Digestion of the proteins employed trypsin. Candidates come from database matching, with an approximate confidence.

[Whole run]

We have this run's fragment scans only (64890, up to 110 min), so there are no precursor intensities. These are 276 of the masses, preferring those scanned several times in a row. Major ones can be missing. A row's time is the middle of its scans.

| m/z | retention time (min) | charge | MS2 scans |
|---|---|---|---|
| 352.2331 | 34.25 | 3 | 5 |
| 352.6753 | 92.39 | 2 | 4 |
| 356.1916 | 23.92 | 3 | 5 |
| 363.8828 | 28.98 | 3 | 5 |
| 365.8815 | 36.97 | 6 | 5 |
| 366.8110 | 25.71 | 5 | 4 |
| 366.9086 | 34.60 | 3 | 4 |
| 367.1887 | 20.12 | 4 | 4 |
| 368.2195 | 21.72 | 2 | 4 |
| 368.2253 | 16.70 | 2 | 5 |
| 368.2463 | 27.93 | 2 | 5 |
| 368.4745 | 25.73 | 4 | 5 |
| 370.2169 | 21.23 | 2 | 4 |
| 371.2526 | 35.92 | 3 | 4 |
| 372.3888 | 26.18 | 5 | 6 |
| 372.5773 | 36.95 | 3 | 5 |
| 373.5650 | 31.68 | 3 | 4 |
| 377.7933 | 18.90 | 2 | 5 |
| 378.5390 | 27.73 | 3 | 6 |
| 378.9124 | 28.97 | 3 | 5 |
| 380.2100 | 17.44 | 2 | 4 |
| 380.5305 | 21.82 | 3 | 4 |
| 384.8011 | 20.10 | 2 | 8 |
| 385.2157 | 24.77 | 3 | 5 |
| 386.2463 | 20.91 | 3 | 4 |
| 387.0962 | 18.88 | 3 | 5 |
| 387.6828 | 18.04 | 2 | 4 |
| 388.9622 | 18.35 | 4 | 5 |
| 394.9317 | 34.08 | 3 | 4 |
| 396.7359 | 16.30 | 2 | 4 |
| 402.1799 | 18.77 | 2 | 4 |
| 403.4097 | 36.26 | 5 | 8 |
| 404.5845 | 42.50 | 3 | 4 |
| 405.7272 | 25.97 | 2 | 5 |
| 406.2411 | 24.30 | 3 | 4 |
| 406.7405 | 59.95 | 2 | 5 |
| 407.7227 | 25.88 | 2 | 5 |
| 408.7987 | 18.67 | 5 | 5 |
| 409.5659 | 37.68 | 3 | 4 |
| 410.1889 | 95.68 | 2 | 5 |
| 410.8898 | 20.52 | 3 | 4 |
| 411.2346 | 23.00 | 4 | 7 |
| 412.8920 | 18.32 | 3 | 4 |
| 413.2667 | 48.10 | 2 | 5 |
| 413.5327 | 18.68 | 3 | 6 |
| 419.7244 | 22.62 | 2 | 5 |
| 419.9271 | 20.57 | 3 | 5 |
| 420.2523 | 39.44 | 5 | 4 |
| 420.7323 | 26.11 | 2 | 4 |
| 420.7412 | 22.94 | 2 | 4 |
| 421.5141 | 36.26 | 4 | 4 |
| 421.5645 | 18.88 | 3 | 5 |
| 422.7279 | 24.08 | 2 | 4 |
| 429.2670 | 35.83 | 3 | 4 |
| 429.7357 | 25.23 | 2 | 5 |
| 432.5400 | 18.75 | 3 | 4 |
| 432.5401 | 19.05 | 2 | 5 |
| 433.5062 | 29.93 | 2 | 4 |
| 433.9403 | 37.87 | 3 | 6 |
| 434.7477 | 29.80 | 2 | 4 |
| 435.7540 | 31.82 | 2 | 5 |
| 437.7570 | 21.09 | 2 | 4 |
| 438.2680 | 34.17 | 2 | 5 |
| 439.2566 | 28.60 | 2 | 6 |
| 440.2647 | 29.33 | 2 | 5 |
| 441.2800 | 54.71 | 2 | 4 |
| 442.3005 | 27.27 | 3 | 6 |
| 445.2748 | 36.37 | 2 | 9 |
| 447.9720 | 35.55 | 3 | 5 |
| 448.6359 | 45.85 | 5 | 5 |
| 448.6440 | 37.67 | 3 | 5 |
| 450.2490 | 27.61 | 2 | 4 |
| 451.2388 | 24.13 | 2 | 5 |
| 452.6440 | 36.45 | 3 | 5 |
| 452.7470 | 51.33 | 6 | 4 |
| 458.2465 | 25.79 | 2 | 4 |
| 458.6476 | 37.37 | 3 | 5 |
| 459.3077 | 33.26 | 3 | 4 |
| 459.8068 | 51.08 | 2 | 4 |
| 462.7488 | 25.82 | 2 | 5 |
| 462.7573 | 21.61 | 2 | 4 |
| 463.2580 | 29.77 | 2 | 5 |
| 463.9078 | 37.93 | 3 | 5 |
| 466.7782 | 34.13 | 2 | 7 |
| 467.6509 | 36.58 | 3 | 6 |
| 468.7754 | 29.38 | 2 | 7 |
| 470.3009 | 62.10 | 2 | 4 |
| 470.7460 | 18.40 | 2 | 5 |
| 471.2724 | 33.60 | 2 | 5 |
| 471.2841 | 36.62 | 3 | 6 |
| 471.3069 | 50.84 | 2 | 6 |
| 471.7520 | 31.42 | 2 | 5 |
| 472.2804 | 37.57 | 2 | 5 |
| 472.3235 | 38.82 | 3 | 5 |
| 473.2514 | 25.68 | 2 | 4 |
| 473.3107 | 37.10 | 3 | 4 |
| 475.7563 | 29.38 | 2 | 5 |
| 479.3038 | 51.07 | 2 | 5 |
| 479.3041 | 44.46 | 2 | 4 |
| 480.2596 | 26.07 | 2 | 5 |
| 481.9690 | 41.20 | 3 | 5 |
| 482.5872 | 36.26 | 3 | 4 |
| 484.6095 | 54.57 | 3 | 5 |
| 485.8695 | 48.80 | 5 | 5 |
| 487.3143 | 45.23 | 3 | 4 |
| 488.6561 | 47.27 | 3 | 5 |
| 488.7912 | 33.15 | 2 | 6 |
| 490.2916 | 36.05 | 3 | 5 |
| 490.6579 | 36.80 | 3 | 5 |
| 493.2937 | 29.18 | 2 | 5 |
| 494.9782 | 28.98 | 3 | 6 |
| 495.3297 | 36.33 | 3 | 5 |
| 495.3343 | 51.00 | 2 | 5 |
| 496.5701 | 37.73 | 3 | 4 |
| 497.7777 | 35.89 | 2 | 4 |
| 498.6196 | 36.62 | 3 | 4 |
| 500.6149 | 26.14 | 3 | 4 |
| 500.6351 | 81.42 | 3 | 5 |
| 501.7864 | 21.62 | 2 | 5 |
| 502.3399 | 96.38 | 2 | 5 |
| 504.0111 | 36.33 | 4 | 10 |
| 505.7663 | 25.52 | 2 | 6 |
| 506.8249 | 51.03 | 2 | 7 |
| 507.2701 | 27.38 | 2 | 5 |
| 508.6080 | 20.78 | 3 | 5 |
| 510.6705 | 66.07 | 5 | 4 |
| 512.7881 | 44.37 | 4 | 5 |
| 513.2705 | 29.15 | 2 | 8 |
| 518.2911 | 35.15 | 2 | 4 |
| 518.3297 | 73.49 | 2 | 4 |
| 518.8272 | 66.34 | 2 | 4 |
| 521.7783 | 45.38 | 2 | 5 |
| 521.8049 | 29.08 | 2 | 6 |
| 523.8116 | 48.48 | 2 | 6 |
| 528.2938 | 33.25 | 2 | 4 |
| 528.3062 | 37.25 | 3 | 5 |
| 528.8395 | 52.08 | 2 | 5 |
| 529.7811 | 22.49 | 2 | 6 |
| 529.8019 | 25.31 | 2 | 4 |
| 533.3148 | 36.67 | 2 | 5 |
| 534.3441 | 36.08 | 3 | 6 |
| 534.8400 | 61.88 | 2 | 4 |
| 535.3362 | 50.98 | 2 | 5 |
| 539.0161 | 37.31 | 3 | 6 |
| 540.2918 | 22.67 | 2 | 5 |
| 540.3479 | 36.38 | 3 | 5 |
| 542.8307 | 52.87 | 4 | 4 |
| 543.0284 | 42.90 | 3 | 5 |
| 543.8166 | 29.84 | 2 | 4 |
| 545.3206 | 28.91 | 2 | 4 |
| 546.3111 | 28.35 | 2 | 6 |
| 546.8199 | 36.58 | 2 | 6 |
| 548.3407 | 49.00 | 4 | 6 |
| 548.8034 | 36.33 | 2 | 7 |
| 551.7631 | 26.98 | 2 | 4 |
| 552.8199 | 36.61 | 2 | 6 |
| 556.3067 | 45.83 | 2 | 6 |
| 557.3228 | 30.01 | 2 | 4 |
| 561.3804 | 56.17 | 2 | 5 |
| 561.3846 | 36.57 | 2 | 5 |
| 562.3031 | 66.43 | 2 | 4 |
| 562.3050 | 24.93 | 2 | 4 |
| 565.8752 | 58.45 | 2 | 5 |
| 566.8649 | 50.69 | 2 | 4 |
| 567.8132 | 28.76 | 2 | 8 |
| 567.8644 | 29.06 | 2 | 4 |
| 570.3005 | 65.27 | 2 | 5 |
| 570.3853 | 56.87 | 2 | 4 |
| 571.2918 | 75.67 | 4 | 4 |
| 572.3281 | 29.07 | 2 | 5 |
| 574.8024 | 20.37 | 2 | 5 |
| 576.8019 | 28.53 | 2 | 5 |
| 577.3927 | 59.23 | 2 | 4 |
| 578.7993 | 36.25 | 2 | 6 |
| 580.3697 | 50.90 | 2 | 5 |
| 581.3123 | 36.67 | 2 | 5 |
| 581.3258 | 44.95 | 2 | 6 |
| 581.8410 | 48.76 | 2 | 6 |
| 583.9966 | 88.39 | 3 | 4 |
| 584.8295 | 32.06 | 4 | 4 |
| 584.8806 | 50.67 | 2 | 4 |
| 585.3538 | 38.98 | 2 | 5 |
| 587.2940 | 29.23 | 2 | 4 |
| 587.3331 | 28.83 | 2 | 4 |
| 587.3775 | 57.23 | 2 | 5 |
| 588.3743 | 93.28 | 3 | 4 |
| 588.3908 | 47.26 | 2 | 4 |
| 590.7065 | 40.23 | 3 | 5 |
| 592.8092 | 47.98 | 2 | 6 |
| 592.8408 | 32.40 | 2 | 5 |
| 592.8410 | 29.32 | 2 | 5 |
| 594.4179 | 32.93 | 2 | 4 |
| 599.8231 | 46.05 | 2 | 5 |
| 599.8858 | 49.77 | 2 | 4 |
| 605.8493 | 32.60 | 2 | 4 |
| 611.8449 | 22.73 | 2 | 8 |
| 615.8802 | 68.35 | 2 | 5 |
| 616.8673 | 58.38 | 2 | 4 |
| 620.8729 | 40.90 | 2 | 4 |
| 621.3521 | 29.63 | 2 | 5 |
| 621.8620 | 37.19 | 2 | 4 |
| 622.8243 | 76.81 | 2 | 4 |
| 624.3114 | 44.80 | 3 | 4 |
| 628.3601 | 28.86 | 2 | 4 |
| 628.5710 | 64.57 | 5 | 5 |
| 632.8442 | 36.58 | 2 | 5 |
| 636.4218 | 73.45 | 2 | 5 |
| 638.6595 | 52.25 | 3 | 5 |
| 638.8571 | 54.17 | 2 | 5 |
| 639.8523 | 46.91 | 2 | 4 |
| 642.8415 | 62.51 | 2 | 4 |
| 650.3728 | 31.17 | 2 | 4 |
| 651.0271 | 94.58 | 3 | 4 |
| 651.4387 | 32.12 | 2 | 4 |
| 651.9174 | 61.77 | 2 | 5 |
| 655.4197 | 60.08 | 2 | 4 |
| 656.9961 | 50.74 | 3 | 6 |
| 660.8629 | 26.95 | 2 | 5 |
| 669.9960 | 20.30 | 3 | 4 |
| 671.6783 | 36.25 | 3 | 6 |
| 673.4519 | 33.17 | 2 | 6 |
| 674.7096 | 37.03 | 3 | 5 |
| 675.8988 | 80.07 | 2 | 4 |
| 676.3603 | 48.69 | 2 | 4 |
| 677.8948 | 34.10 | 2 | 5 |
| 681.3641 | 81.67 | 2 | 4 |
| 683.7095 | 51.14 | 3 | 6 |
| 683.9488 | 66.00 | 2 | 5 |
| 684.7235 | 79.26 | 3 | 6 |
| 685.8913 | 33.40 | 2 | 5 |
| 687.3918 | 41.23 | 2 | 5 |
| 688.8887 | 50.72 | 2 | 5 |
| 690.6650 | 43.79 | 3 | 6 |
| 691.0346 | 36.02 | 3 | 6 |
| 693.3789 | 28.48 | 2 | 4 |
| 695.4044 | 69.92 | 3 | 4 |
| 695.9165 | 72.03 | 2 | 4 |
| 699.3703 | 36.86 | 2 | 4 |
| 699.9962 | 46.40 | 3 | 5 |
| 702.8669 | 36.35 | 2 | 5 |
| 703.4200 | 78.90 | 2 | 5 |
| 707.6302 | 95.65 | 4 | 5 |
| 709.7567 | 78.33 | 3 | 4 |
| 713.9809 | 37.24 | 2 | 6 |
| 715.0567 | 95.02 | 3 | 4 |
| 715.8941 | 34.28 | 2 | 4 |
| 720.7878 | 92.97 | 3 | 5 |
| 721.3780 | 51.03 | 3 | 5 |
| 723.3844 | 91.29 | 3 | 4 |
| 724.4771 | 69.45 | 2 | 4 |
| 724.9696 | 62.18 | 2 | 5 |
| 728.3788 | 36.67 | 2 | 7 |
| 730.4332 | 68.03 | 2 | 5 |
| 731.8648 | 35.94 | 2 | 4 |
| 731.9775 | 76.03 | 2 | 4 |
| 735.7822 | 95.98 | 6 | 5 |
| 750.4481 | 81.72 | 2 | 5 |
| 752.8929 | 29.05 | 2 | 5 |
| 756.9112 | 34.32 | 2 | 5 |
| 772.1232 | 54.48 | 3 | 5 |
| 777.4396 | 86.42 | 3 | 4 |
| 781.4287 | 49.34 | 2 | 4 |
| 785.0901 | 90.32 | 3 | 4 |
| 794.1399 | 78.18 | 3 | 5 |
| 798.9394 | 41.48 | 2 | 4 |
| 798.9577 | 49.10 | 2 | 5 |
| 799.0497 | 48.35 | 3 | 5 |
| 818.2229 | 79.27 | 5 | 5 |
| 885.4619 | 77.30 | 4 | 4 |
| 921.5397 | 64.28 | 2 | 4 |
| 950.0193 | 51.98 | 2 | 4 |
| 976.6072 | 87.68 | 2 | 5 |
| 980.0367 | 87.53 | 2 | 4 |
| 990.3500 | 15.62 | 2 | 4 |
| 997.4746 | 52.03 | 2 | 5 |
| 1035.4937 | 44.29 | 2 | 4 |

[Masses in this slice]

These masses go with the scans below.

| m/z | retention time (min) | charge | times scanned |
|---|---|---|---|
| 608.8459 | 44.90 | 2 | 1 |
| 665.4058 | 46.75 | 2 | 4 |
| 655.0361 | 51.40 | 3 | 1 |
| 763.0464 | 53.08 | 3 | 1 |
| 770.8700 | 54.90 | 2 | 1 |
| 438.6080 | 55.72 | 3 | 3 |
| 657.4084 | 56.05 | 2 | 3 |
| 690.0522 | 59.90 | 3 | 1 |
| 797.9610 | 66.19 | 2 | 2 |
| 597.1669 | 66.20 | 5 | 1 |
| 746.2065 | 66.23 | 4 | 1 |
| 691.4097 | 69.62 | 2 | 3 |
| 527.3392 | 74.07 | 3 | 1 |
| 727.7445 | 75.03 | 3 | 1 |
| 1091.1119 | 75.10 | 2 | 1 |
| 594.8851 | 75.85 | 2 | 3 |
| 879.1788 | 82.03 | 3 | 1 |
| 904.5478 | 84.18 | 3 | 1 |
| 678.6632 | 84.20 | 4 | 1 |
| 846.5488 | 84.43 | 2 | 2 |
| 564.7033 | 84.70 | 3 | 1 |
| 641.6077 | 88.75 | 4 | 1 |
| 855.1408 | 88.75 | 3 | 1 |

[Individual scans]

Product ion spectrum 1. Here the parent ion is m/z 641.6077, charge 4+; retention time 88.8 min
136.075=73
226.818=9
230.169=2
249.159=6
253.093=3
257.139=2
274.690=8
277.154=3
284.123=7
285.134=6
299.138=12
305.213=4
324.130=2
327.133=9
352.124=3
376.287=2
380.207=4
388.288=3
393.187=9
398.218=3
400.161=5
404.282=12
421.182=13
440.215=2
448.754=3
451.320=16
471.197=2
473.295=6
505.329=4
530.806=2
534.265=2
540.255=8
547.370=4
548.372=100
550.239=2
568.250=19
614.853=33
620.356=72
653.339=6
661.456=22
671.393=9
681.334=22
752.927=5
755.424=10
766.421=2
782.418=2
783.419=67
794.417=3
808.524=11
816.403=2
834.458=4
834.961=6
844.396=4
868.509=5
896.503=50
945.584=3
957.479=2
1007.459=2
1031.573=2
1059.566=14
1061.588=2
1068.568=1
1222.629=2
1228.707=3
Putative IDs:
  [+304.2071]-VTDYLYYLPADHFLPK[+304.2071]: 0.85
  [+304.2071]-VTDYLYYLPADHFIPK[+304.2071]: 0.10
I/L variants: identical fragment masses.
Fragment matches, taking the likeliest candidate: imm(Y) = 136.075, int(YL-CO) = 249.159, int(DH) = 253.093, int(HF-CO) = 257.139, y2++ = 274.690, int(YL) = 277.154, int(PAD) = 284.123, int(HF) = 285.134, int(YY-CO) = 299.138, tag ion = 305.213, int(ADH) = 324.130, int(YY) = 327.133, a1 = 376.287, int(HFL) = 398.218, int(DHF) = 400.161, b1 = 404.282, int(PADH) = 421.182, int(YLY) = 440.215, y1 = 451.320, int(ADHF) = 471.197, y5++ = 473.295, b2 = 505.329, y6++ = 530.806, y2 = 548.372, int(PADHF) = 568.250, y8++ = 614.853, b3 = 620.356, y3 = 661.456, y9++ = 671.393, int(PADHFL) = 681.334, y10++ = 752.927, a4 = 755.424, b4 = 783.419, y4 = 808.524, y11++ = 834.458, y11++ isotope = 834.961, a5 = 868.509, b5 = 896.503, y5 = 945.584, a6 = 1031.573, b6 = 1059.566, b7 = 1222.629, y8 = 1228.707

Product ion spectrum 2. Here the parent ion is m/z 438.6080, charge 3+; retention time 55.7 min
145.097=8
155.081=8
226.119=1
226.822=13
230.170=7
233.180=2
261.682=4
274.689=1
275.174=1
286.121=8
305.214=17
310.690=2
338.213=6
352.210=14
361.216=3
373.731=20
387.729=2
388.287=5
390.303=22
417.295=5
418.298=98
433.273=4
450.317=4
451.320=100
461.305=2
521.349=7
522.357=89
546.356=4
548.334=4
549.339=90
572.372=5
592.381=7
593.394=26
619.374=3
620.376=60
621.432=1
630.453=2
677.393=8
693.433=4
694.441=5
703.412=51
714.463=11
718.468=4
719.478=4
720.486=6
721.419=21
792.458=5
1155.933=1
Putative IDs:
  [+304.2071]-IMATAAK[+304.2071]: 0.99
Fragment matches: y2++ = 261.682, tag ion = 305.214, a1 = 390.303, b1 = 418.298, y1 = 451.320, a2 = 521.349, y2 = 522.357, b2 = 549.339, a3 = 592.381, y3 = 593.394, b3 = 620.376, a4 = 693.433, y4 = 694.441, b4-H2O = 703.412, b4 = 721.419, b5 = 792.458

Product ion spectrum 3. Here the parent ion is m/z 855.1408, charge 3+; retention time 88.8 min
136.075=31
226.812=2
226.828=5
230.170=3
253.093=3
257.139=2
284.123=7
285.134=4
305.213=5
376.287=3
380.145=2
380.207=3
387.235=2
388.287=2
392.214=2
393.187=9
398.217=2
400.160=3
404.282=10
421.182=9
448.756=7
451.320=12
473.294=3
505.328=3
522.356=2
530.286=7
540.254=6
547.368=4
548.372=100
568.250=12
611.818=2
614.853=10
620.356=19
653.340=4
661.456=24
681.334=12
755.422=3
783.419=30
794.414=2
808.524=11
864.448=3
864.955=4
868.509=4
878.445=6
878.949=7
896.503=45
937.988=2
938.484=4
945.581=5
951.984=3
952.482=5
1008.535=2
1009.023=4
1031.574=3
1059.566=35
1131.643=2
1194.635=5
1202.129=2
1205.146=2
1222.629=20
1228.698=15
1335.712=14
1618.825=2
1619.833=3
The same neutral mass as scan 1, in a different charge state and at about the same time. Recurring here: that scan's y1, y2, y3, y4, y5, y5++, y8 and y8++.
Putative IDs:
  [+304.2071]-VTDYLYYLPADHFLPK[+304.2071]: 0.85
  [+304.2071]-VTDYLYYLPADHFIPK[+304.2071]: 0.10
I/L variants: identical fragment masses.
Fragment matches, taking the likeliest candidate: imm(Y) = 136.075, int(DH) = 253.093, int(HF-CO) = 257.139, int(PAD) = 284.123, int(HF) = 285.134, tag ion = 305.213, a1 = 376.287, int(TDY) = 380.145, int(HFL) = 398.217, int(DHF) = 400.160, b1 = 404.282, int(PADH) = 421.182, y1 = 451.320, y5++ = 473.294, b2 = 505.328, y2 = 548.372, int(PADHF) = 568.250, y8++ = 614.853, b3 = 620.356, y3 = 661.456, int(PADHFL) = 681.334, a4 = 755.422, b4 = 783.419, y4 = 808.524, a5 = 868.509, b12++ = 878.445, b12++ isotope = 878.949, b5 = 896.503, y5 = 945.581, b13++ = 951.984, b13++ isotope = 952.482, a6 = 1031.574, b6 = 1059.566, y7 = 1131.643, a7 = 1194.635, b7 = 1222.629, y8 = 1228.698, b8 = 1335.712, b11 = 1618.825, b11 isotope = 1619.833

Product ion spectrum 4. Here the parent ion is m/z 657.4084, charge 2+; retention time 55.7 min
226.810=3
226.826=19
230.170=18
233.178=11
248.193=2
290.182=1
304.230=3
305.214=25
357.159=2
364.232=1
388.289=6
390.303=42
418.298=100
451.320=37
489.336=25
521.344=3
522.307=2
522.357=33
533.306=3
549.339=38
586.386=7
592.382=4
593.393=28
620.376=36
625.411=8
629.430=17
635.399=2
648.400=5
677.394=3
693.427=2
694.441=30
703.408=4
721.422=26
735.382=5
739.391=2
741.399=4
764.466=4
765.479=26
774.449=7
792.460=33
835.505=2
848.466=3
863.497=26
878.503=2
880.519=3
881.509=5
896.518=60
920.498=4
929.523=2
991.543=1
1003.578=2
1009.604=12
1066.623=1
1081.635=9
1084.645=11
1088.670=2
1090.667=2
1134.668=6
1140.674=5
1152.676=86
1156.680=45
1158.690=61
Same neutral mass as scan 2, in a different charge state and at about the same time. Recurring here: scan 2's b2, b3, b4, b5, y1, y2, y3 and y4.
Putative IDs:
  [+304.2071]-IMATAAK[+304.2071]: 0.99
Fragment matches: tag ion = 305.214, a1 = 390.303, b1 = 418.298, y1 = 451.320, a2 = 521.344, y2 = 522.357, b2 = 549.339, a3 = 592.382, y3 = 593.393, b3 = 620.376, p-H2O++ = 648.400, a4 = 693.427, y4 = 694.441, b4-H2O = 703.408, b4 = 721.422, a5 = 764.466, y5 = 765.479, b5-H2O = 774.449, b5 = 792.460, a6 = 835.505, b6 = 863.497, y6-H2O = 878.503, y6 = 896.518

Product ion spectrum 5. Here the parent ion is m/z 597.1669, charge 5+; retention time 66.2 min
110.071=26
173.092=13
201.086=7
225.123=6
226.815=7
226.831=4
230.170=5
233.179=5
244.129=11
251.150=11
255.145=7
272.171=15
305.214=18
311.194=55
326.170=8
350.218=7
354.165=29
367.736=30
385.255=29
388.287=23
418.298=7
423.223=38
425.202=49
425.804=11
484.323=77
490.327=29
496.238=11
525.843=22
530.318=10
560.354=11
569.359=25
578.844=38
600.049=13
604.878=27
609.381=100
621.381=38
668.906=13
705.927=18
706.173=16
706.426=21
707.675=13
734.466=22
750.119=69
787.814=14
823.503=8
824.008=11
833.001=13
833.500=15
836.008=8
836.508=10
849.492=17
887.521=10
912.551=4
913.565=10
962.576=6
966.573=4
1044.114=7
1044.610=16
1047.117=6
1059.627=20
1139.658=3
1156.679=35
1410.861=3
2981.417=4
Putative IDs:
  [+304.2071]-IK[+304.2071]EASAQGK[+304.2071]PPLDIHVLPR: 0.99
Fragment matches: imm(H) = 110.071, int(EA-CO) = 173.092, int(EA) = 201.086, int(IH) = 251.150, y2-NH3 = 255.145, y2 = 272.171, tag ion = 305.214, y5++ = 311.194, int(PLD) = 326.170, int(IHV) = 350.218, y6++ = 367.736, y3 = 385.255, b1 = 418.298, int(PPLD) = 423.223, b2++ = 425.804, y4 = 484.323, b3++ = 490.327, b4++ = 525.843, y9++ = 530.318, b5-H2O++ = 560.354, b5++ = 569.359, y10++ = 578.844, b6++ = 604.878, b9+++ = 609.381, y5 = 621.381, b7++ = 668.906, y6 = 734.466, b13+++ = 750.119, b14+++ = 787.814, y12++ = 823.503, y12++ isotope = 824.008, b15+++ = 833.500, y7 = 849.492, b9++ = 913.565, y8 = 962.576, y15++ = 966.573, y9 = 1059.627, y10-NH3 = 1139.658, y10 = 1156.679

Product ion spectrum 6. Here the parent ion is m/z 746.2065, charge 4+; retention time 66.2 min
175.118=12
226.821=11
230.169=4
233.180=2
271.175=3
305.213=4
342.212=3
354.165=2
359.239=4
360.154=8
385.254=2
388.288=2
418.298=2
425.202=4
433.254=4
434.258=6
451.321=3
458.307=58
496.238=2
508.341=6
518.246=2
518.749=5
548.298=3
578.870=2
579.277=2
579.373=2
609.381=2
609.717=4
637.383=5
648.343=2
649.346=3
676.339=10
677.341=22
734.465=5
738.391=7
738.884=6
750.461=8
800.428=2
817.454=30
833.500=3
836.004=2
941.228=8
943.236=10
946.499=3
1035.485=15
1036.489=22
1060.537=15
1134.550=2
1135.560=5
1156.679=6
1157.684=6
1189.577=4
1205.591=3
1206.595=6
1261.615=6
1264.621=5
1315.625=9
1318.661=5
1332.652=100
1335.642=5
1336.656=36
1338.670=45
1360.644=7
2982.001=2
The same neutral mass as scan 5, in a different charge state and at about the same time. Shared peaks include that scan's b1, b9+++, b15+++, y3, y6 and y10.
Putative IDs:
  [+304.2071]-IK[+304.2071]EASAQGK[+304.2071]PPLDIHVLPR: 0.90
Fragment matches: y1 = 175.118, tag ion = 305.213, y3 = 385.254, b1 = 418.298, b9+++ = 609.381, b9+++ isotope = 609.717, y6 = 734.465, b15+++ = 833.500, y10 = 1156.679, y10 isotope = 1157.684

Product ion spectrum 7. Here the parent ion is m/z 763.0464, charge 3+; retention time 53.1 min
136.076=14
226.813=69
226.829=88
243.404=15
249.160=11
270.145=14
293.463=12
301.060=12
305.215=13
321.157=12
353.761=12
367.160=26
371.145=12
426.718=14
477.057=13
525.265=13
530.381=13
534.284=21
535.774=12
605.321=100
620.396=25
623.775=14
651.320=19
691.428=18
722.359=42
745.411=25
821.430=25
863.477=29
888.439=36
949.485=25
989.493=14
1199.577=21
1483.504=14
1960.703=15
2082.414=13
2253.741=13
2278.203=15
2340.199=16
Putative IDs:
  [+304.2071]-NDAPGETVSYQVANAQYR: 0.99
Fragment matches: imm(Y) = 136.076, tag ion = 305.215, y2-NH3 = 321.157, b2 = 534.284, b3 = 605.321, y5 = 651.320, y6 = 722.359, y7 = 821.430, b6 = 888.439, y8 = 949.485, b7 = 989.493, y10 = 1199.577

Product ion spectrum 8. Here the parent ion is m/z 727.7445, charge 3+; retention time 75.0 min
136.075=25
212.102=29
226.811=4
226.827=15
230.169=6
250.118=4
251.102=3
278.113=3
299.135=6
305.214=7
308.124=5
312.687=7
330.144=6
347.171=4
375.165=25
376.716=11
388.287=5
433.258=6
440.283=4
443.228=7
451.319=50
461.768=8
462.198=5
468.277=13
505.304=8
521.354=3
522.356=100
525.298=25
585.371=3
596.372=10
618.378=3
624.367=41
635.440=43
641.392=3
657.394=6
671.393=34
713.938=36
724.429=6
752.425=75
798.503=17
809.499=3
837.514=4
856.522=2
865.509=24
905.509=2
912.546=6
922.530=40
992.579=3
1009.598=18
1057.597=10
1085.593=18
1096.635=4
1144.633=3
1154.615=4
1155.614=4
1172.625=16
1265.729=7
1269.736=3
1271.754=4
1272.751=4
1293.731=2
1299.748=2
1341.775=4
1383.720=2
Putative IDs:
  [+304.2071]-YGVQIGYSPNYLAK[+304.2071]: 0.99
Fragment matches: imm(Y) = 136.075, int(PN) = 212.102, int(NY-CO) = 250.118, int(YS) = 251.102, int(NY) = 278.113, int(SPN) = 299.135, tag ion = 305.214, int(GYS) = 308.124, int(PNY) = 375.165, a1 = 440.283, y1 = 451.319, int(YSPN) = 462.198, b1 = 468.277, y6++ = 505.304, y2 = 522.356, b2 = 525.298, a3 = 596.372, b3 = 624.367, y3 = 635.440, a4 = 724.429, b4 = 752.425, y4 = 798.503, a5 = 837.514, b5 = 865.509, b6-NH3 = 905.509, y5 = 912.546, b6 = 922.530, y6-NH3 = 992.579, y6 = 1009.598, a7 = 1057.597, b7 = 1085.593, y7 = 1096.635, a8 = 1144.633, b8-H2O = 1154.615, b8-H2O isotope = 1155.614, b8 = 1172.625, b10 = 1383.720

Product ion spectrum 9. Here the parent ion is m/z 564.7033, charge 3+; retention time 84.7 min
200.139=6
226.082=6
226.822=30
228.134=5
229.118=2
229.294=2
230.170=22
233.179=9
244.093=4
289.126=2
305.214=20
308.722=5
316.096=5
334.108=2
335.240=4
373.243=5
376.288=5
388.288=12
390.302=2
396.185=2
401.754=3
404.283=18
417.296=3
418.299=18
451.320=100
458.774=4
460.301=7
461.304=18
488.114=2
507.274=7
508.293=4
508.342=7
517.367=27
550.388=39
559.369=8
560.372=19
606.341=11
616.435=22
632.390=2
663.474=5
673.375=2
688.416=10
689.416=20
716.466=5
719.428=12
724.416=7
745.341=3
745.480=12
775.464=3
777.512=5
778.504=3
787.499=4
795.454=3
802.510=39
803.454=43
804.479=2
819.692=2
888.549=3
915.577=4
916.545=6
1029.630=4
Putative IDs:
  [+304.2071]-VIVEGINLVK[+304.2071]: 0.99
Fragment matches: int(IN-CO) = 200.139, int(IN) = 228.134, int(VE) = 229.118, tag ion = 305.214, a1 = 376.288, b1 = 404.283, y1 = 451.320, b2 = 517.367, y2 = 550.388, b3 = 616.435, y3 = 663.474, b4 = 745.480, y4 = 777.512, b5 = 802.510, b6 = 915.577, b7 = 1029.630

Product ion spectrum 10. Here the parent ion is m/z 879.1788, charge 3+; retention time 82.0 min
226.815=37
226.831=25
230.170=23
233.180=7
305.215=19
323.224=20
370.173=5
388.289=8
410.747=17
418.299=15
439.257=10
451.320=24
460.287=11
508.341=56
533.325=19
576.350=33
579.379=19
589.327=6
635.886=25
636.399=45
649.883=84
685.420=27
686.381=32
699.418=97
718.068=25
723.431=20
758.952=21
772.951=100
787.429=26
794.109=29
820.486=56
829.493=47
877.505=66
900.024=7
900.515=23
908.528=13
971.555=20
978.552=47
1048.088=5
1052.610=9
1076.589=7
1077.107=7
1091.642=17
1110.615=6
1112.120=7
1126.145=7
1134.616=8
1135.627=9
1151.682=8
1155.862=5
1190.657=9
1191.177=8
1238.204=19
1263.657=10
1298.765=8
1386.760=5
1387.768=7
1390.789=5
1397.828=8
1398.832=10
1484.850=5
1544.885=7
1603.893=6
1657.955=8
Putative IDs:
  [+304.2071]-IDK[+304.2071]GEFVFLTGPSGAGK[+304.2071]: 0.99
Fragment matches: tag ion = 305.215, int(PSGAG) = 370.173, y6++ = 410.747, b1 = 418.299, y7++ = 439.257, y1 = 451.320, y2 = 508.341, b2 = 533.325, b5++ = 576.350, y3 = 579.379, y4 = 636.399, b6++ = 649.883, b7++ = 699.418, y5 = 723.431, b8++ = 772.951, y6 = 820.486, b9++ = 829.493, y7 = 877.505, b11-NH3++ = 900.024, b11++ = 908.528, y8 = 978.552, y9 = 1091.642, b5 = 1151.682, b6 = 1298.765, b7 = 1397.828, b7 isotope = 1398.832, y12 = 1484.850, b8 = 1544.885

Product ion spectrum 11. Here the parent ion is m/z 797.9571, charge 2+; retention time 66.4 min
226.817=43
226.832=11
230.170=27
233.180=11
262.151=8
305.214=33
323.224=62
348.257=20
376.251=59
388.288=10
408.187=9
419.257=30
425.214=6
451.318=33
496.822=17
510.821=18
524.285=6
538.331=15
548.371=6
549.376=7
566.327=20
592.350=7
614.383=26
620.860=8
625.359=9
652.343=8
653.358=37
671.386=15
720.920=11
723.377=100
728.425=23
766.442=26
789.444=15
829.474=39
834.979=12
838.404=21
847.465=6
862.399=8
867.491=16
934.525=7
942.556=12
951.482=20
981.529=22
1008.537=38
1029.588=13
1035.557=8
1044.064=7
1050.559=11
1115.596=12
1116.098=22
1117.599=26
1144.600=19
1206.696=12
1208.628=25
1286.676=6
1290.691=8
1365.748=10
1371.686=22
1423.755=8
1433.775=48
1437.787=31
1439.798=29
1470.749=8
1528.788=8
Putative IDs:
  [+304.2071]-NFSITNYK[+304.2071]: 0.99
Fragment matches: tag ion = 305.214, b1 = 419.257, y1 = 451.318, a2 = 538.331, b2 = 566.327, y2 = 614.383, a3 = 625.359, b3 = 653.358, y3 = 728.425, b4 = 766.442, p-NH3++ = 789.444, y4 = 829.474, b5 = 867.491, y5 = 942.556, b6 = 981.529, y6 = 1029.588, b7 = 1144.600

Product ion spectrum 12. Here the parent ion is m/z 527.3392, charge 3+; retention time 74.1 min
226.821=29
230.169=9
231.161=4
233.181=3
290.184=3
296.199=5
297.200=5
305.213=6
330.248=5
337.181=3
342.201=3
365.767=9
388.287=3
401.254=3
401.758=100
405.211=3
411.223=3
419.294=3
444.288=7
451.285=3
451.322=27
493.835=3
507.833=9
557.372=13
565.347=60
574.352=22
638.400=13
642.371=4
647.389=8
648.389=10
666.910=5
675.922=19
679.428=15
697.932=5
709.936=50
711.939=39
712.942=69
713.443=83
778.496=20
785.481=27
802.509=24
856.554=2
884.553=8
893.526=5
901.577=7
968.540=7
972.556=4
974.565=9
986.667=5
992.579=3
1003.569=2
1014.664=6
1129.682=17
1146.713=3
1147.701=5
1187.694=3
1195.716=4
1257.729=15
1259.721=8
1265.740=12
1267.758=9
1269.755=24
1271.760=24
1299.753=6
Putative IDs:
  [+304.2071]-RLLDVLDK[+304.2071]: 0.99
Fragment matches: b1++ = 231.161, tag ion = 305.213, int(LLD) = 342.201, b4++ = 401.758, y1 = 451.322, b6++ = 507.833, b2-NH3 = 557.372, b7++ = 565.347, y3 = 679.428, y4 = 778.496, b4-NH3 = 785.481, b4 = 802.509, b5-NH3 = 884.553, y5 = 893.526, b5 = 901.577, a6 = 986.667, b6 = 1014.664, b7 = 1129.682

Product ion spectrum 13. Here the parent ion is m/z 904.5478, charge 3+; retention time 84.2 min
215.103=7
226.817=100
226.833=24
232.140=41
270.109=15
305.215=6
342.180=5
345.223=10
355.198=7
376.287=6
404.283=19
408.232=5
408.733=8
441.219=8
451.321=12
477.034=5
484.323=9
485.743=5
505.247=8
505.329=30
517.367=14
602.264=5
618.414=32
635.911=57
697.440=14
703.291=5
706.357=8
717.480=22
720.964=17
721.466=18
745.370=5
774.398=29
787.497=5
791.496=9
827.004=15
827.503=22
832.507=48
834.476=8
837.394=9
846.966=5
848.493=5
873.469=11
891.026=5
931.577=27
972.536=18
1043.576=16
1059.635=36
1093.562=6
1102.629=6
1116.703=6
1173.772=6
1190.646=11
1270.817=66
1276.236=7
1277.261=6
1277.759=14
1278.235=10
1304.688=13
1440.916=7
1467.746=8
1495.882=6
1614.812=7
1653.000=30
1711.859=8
Putative IDs:
  [+304.2071]-VTIVDVQPDGLPGLSK[+304.2071]PLVR: 0.99
Fragment matches: int(VD) = 215.103, int(PDG) = 270.109, tag ion = 305.215, int(PGLS) = 355.198, a1 = 376.287, b1 = 404.283, y4 = 484.323, b2 = 505.329, b3 = 618.414, y9++ = 635.911, b4 = 717.480, y11++ = 720.964, y11++ isotope = 721.466, int(PGLSK[+304.2071]) = 787.497, y13++ = 827.004, y13++ isotope = 827.503, b5 = 832.507, y14++ = 891.026, b6 = 931.577, b7 = 1059.635, y8 = 1173.772, y9 = 1270.817, y11 = 1440.916, y13 = 1653.000

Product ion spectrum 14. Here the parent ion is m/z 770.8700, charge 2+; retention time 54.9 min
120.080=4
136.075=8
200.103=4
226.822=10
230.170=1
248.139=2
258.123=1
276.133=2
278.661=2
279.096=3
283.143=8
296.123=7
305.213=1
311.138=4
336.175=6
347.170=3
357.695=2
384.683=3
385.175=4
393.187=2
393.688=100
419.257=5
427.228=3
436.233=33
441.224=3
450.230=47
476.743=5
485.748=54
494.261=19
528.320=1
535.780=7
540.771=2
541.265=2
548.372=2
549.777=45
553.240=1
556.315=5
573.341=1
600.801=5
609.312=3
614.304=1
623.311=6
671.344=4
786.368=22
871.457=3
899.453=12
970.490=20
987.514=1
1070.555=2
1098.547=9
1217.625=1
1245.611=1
Putative IDs:
  [+304.2071]-NHDDIAQFYN: 0.99
Fragment matches: imm(F) = 120.080, imm(Y) = 136.075, int(AQ) = 200.103, int(QF-CO) = 248.139, int(QF) = 276.133, y2-NH3 = 279.096, int(FY-CO) = 283.143, y2 = 296.123, tag ion = 305.213, int(FY) = 311.138, int(AQF) = 347.170, b1 = 419.257, b5-H2O++ = 441.224, b5++ = 450.230, b6-H2O++ = 476.743, b6++ = 485.748, a2 = 528.320, b7-H2O++ = 540.771, b7-NH3++ = 541.265, b7++ = 549.777, y4-H2O = 553.240, b2 = 556.315, b8-H2O++ = 614.304, b8++ = 623.311, b3 = 671.344, b4 = 786.368, a5 = 871.457, b5 = 899.453, b6 = 970.490, a7 = 1070.555, b7 = 1098.547, a8 = 1217.625, b8 = 1245.611

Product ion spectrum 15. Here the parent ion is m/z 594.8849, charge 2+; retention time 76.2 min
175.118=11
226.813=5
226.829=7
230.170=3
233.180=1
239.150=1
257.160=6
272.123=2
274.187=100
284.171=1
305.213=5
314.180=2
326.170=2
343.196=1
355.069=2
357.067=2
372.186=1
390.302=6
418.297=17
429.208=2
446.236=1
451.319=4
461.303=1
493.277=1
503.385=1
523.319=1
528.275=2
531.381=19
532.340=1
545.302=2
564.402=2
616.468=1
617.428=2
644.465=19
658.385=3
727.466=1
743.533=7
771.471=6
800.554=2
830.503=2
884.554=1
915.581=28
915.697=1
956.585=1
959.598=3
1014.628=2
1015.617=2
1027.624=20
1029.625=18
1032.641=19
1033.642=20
Putative IDs:
  [+304.2071]-LLIVGDVR: 0.99
Fragment matches: y1 = 175.118, y2-NH3 = 257.160, int(VGD) = 272.123, y2 = 274.187, tag ion = 305.213, y3-NH3 = 372.186, a1 = 390.302, b1 = 418.297, y4-NH3 = 429.208, y4 = 446.236, a2 = 503.385, y5-NH3 = 528.275, b2 = 531.381, y5 = 545.302, a3 = 616.468, b3 = 644.465, y6 = 658.385, b4 = 743.533, y7 = 771.471, b5 = 800.554, b6 = 915.581

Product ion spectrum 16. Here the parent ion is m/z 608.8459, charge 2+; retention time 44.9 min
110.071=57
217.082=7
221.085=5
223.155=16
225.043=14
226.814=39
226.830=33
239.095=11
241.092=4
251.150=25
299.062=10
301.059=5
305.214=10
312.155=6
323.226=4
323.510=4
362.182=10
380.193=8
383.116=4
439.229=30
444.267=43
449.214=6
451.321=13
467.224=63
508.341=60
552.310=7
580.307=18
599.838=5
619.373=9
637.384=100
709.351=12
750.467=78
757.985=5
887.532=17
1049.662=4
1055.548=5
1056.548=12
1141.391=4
Putative IDs:
  DTLHLEGK[+304.2071]: 0.99
Fragment matches: imm(H) = 110.071, b2 = 217.082, int(LH-CO) = 223.155, int(LH) = 251.150, tag ion = 305.214, b3-H2O = 312.155, int(HLE-H2O) = 362.182, int(HLE) = 380.193, a4 = 439.229, y5++ = 444.267, b4-H2O = 449.214, y1 = 451.321, b4 = 467.224, y2 = 508.341, a5 = 552.310, b5 = 580.307, p-H2O++ = 599.838, y3-H2O = 619.373, y3 = 637.384, b6 = 709.351, y4 = 750.467, y5 = 887.532

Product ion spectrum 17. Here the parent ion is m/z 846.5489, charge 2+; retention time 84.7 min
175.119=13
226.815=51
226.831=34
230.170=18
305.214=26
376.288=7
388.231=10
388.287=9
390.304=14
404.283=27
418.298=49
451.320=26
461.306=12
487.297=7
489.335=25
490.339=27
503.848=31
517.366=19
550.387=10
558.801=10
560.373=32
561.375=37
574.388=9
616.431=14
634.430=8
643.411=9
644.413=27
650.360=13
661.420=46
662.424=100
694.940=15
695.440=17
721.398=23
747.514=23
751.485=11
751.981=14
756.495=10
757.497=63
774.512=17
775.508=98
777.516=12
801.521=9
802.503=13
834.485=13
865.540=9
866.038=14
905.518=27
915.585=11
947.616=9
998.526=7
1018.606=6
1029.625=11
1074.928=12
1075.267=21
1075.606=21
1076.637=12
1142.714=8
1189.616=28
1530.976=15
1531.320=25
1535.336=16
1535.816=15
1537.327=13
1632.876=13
The same neutral mass as scan 9, in a different charge state and at about the same time. Shared peaks include that scan's b2, b3, b5, b6, b7, y1, y2 and y4.
Putative IDs:
  [+304.2071]-VIVEGINLVK[+304.2071]: 0.90
Fragment matches: tag ion = 305.214, a1 = 376.288, b1 = 404.283, y1 = 451.320, b2 = 517.366, y2 = 550.387, b3 = 616.431, y4 = 777.516, b5 = 802.503, b6 = 915.585, y6 = 947.616, b7 = 1029.625, b8 = 1142.714

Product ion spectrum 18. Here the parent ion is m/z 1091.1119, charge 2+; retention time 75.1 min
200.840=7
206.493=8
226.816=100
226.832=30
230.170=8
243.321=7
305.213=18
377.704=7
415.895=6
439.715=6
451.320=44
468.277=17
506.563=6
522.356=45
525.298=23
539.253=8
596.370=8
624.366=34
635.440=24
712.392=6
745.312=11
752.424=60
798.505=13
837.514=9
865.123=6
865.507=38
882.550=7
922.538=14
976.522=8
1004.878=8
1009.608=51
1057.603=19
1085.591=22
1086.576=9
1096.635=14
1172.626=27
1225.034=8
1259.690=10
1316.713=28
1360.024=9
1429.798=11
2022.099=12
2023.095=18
The same neutral mass as scan 8, in a different charge state and at about the same time. The peaks in common include that scan's b7, b8, y1, y2, y3, y4, y6 and y7.
Putative IDs:
  [+304.2071]-YGVQIGYSPNYLAK[+304.2071]: 0.99
Fragment matches: tag ion = 305.213, y1 = 451.320, b1 = 468.277, y2 = 522.356, b2 = 525.298, a3 = 596.370, b3 = 624.366, y3 = 635.440, b4 = 752.424, y4 = 798.505, a5 = 837.514, b5 = 865.507, b6 = 922.538, y6 = 1009.608, a7 = 1057.603, b7 = 1085.591, y7 = 1096.635, b8 = 1172.626, y8 = 1259.690, y9 = 1316.713, y10 = 1429.798

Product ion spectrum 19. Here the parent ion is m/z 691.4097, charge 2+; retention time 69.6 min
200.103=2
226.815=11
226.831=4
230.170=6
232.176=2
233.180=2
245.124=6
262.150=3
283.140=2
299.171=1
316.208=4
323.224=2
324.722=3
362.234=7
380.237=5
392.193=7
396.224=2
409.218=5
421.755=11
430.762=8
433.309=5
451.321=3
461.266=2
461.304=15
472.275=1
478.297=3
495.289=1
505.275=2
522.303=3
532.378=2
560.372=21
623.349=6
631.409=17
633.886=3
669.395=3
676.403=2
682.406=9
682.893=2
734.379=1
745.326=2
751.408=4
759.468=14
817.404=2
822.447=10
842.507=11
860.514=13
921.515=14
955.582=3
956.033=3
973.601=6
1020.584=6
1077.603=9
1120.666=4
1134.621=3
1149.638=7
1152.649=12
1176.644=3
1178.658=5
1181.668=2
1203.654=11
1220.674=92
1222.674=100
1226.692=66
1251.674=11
Putative IDs:
  [+304.2071]-GVVAQTLFSR: 0.99
Fragment matches: y2-NH3 = 245.124, y2 = 262.150, int(VAQ) = 299.171, b1 = 362.234, y3-NH3 = 392.193, y3 = 409.218, a2 = 433.309, y8++ = 461.266, b2 = 461.304, y4-NH3 = 505.275, y4 = 522.303, a3 = 532.378, b3 = 560.372, y5 = 623.349, b4 = 631.409, p-H2O++ = 682.406, p-NH3++ = 682.893, y6-NH3 = 734.379, y6 = 751.408, b5 = 759.468, y7 = 822.447, b6-H2O = 842.507, b6 = 860.514, y8 = 921.515, b7-H2O = 955.582, b7 = 973.601, y9 = 1020.584, b8 = 1120.666

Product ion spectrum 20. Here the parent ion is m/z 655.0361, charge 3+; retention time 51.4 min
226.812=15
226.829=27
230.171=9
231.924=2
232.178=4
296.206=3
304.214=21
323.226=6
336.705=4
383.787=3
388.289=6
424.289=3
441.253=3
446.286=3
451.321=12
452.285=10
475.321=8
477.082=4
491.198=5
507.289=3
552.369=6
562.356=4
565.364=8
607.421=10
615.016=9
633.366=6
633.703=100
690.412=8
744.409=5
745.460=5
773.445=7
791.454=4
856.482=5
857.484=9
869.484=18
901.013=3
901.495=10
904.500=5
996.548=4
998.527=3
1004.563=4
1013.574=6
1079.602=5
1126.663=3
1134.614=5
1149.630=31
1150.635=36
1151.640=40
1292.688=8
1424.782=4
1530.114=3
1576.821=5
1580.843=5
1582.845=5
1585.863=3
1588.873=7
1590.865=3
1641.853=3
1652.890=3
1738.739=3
Putative IDs:
  [+304.2071]-GISQM[+15.9949]IYGADK[+304.2071]R: 0.90
Fragment matches: y2++ = 304.214, b2 = 475.321, y6++ = 507.289, b3 = 562.356, y2 = 607.421, p-CH4SO+++ = 633.703, b4 = 690.412, b5-CH4SO = 773.445, y6-NH3 = 996.548, y6 = 1013.574, y7 = 1126.663, b10-CH4SO = 1292.688, y10-CH4SO = 1424.782

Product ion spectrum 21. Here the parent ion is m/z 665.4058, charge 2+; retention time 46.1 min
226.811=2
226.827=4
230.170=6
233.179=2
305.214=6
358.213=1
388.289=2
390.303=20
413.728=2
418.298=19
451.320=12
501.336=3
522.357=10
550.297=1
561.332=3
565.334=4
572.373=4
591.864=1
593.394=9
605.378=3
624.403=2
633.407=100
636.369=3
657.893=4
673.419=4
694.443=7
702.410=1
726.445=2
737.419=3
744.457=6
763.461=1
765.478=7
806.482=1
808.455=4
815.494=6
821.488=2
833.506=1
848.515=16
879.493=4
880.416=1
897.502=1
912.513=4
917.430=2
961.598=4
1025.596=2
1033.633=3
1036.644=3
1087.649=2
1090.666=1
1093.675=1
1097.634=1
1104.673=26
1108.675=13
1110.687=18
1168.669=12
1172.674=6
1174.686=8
Against scan 4, the neutral mass is about 15.99 Da heavier. The peaks in common include scan 4's b1, y1, y2, y3, y4 and y5. Shifted by that mass: scan 4's b2 to 565.334, b3 to 636.369, b4 to 737.419, b5 to 808.455, b6 to 879.493.
Putative IDs:
  [+304.2071]-IM[+15.9949]ATAAK[+304.2071]: 0.99
Fragment matches: tag ion = 305.214, a1 = 390.303, b1 = 418.298, y1 = 451.320, b2-CH4SO = 501.336, y2 = 522.357, b2 = 565.334, b3-CH4SO = 572.373, y3 = 593.394, p-CH4SO++ = 633.407, b3 = 636.369, b4-CH4SO = 673.419, y4 = 694.443, b4 = 737.419, b5-CH4SO = 744.457, y5 = 765.478, b5 = 808.455, b6-CH4SO = 815.494, y6-CH4SO = 848.515, b6 = 879.493, y6 = 912.513

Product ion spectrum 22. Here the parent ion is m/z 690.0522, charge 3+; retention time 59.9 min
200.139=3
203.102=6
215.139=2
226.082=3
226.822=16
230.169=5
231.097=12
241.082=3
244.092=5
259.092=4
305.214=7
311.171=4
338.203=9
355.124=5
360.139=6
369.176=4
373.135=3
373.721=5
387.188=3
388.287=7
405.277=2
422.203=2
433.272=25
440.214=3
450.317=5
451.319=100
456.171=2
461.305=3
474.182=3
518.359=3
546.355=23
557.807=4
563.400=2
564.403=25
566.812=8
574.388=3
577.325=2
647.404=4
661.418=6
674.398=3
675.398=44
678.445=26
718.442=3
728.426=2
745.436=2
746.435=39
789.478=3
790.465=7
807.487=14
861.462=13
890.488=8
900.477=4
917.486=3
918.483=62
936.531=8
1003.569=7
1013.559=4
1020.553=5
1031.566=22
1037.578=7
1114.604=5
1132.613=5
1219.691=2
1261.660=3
Putative IDs:
  [+304.2071]-QIEAN[+0.9840]GITEENIK[+304.2071]: 0.99
Fragment matches: int(TE-CO) = 203.102, int(IT) = 215.139, int(EN-H2O) = 226.082, int(TE) = 231.097, int(EE-H2O) = 241.082, int(EN) = 244.092, int(EE) = 259.092, tag ion = 305.214, int(EEN-H2O) = 355.124, int(TEE) = 360.139, int(EEN) = 373.135, int(N[+0.9840]GIT) = 387.188, a1 = 405.277, b1 = 433.272, y1 = 451.319, int(TEEN) = 474.182, a2 = 518.359, b2 = 546.355, y2 = 564.403, a3 = 647.404, y3-NH3 = 661.418, b3 = 675.398, y3 = 678.445, a4 = 718.442, b4-H2O = 728.426, b4 = 746.435, y4-H2O = 789.478, y4-NH3 = 790.465, y4 = 807.487, b5 = 861.462, a6 = 890.488, b6-H2O = 900.477, b6 = 918.483, y5 = 936.531, a7 = 1003.569, b7-H2O = 1013.559, y6-NH3 = 1020.553, b7 = 1031.566, y6 = 1037.578, b8-H2O = 1114.604, b8 = 1132.613, b9 = 1261.660

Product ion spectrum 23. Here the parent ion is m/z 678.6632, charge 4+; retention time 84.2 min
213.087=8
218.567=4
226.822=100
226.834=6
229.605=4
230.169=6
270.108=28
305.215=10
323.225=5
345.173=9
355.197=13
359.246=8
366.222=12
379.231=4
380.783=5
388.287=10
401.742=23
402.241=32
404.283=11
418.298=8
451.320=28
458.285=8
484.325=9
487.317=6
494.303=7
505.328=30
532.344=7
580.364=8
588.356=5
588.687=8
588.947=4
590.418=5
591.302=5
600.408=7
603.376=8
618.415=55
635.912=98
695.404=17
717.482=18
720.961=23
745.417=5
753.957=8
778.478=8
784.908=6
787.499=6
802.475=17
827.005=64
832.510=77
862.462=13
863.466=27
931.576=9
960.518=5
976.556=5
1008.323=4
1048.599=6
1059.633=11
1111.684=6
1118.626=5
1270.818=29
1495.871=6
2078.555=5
The same neutral mass as scan 13, in a different charge state and at about the same time. Recurring here: scan 13's b5, b6, b7, y4, y9, y9++, y11++ and y13++.
Putative IDs:
  [+304.2071]-VTIVDVQPDGLPGLSK[+304.2071]PLVR: 0.99
Fragment matches: int(PD) = 213.087, int(PDG) = 270.108, tag ion = 305.215, int(PGLS) = 355.197, b1 = 404.283, y4 = 484.325, b2-H2O = 487.317, b2 = 505.328, a3 = 590.418, b3-H2O = 600.408, b3 = 618.415, y9++ = 635.912, b4 = 717.482, y11++ = 720.961, y12++ = 778.478, int(PGLSK[+304.2071]) = 787.499, y13++ = 827.005, b5 = 832.510, b6 = 931.576, b7 = 1059.633, y9 = 1270.818

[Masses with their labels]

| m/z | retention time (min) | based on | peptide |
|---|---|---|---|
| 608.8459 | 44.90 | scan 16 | DTLHLEGK[+304.2071] |
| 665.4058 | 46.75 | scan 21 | [+304.2071]-IM[+15.9949]ATAAK[+304.2071] |
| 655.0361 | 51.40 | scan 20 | [+304.2071]-GISQM[+15.9949]IYGADK[+304.2071]R |
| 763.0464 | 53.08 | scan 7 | [+304.2071]-NDAPGETVSYQVANAQYR |
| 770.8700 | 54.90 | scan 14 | [+304.2071]-NHDDIAQFYN |
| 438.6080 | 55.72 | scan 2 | [+304.2071]-IMATAAK[+304.2071] |
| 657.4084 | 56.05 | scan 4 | [+304.2071]-IMATAAK[+304.2071] |
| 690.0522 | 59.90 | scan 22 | [+304.2071]-QIEAN[+0.9840]GITEENIK[+304.2071] |
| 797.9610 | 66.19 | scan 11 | [+304.2071]-NFSITNYK[+304.2071] |
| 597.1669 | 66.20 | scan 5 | [+304.2071]-IK[+304.2071]EASAQGK[+304.2071]PPLDIHVLPR |
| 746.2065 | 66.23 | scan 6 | [+304.2071]-IK[+304.2071]EASAQGK[+304.2071]PPLDIHVLPR |
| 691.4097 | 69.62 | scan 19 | [+304.2071]-GVVAQTLFSR |
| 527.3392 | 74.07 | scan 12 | [+304.2071]-RLLDVLDK[+304.2071] |
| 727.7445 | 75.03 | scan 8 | [+304.2071]-YGVQIGYSPNYLAK[+304.2071] |
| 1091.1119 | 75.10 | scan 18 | [+304.2071]-YGVQIGYSPNYLAK[+304.2071] |
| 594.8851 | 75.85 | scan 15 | [+304.2071]-LLIVGDVR |
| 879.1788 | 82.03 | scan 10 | [+304.2071]-IDK[+304.2071]GEFVFLTGPSGAGK[+304.2071] |
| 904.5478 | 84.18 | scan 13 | [+304.2071]-VTIVDVQPDGLPGLSK[+304.2071]PLVR |
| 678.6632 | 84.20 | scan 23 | [+304.2071]-VTIVDVQPDGLPGLSK[+304.2071]PLVR |
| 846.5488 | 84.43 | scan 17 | [+304.2071]-VIVEGINLVK[+304.2071] |
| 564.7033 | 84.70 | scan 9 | [+304.2071]-VIVEGINLVK[+304.2071] |
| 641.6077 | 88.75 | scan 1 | [+304.2071]-VTDYLYYLPADHFLPK[+304.2071] |
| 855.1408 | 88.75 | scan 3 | [+304.2071]-VTDYLYYLPADHFLPK[+304.2071] |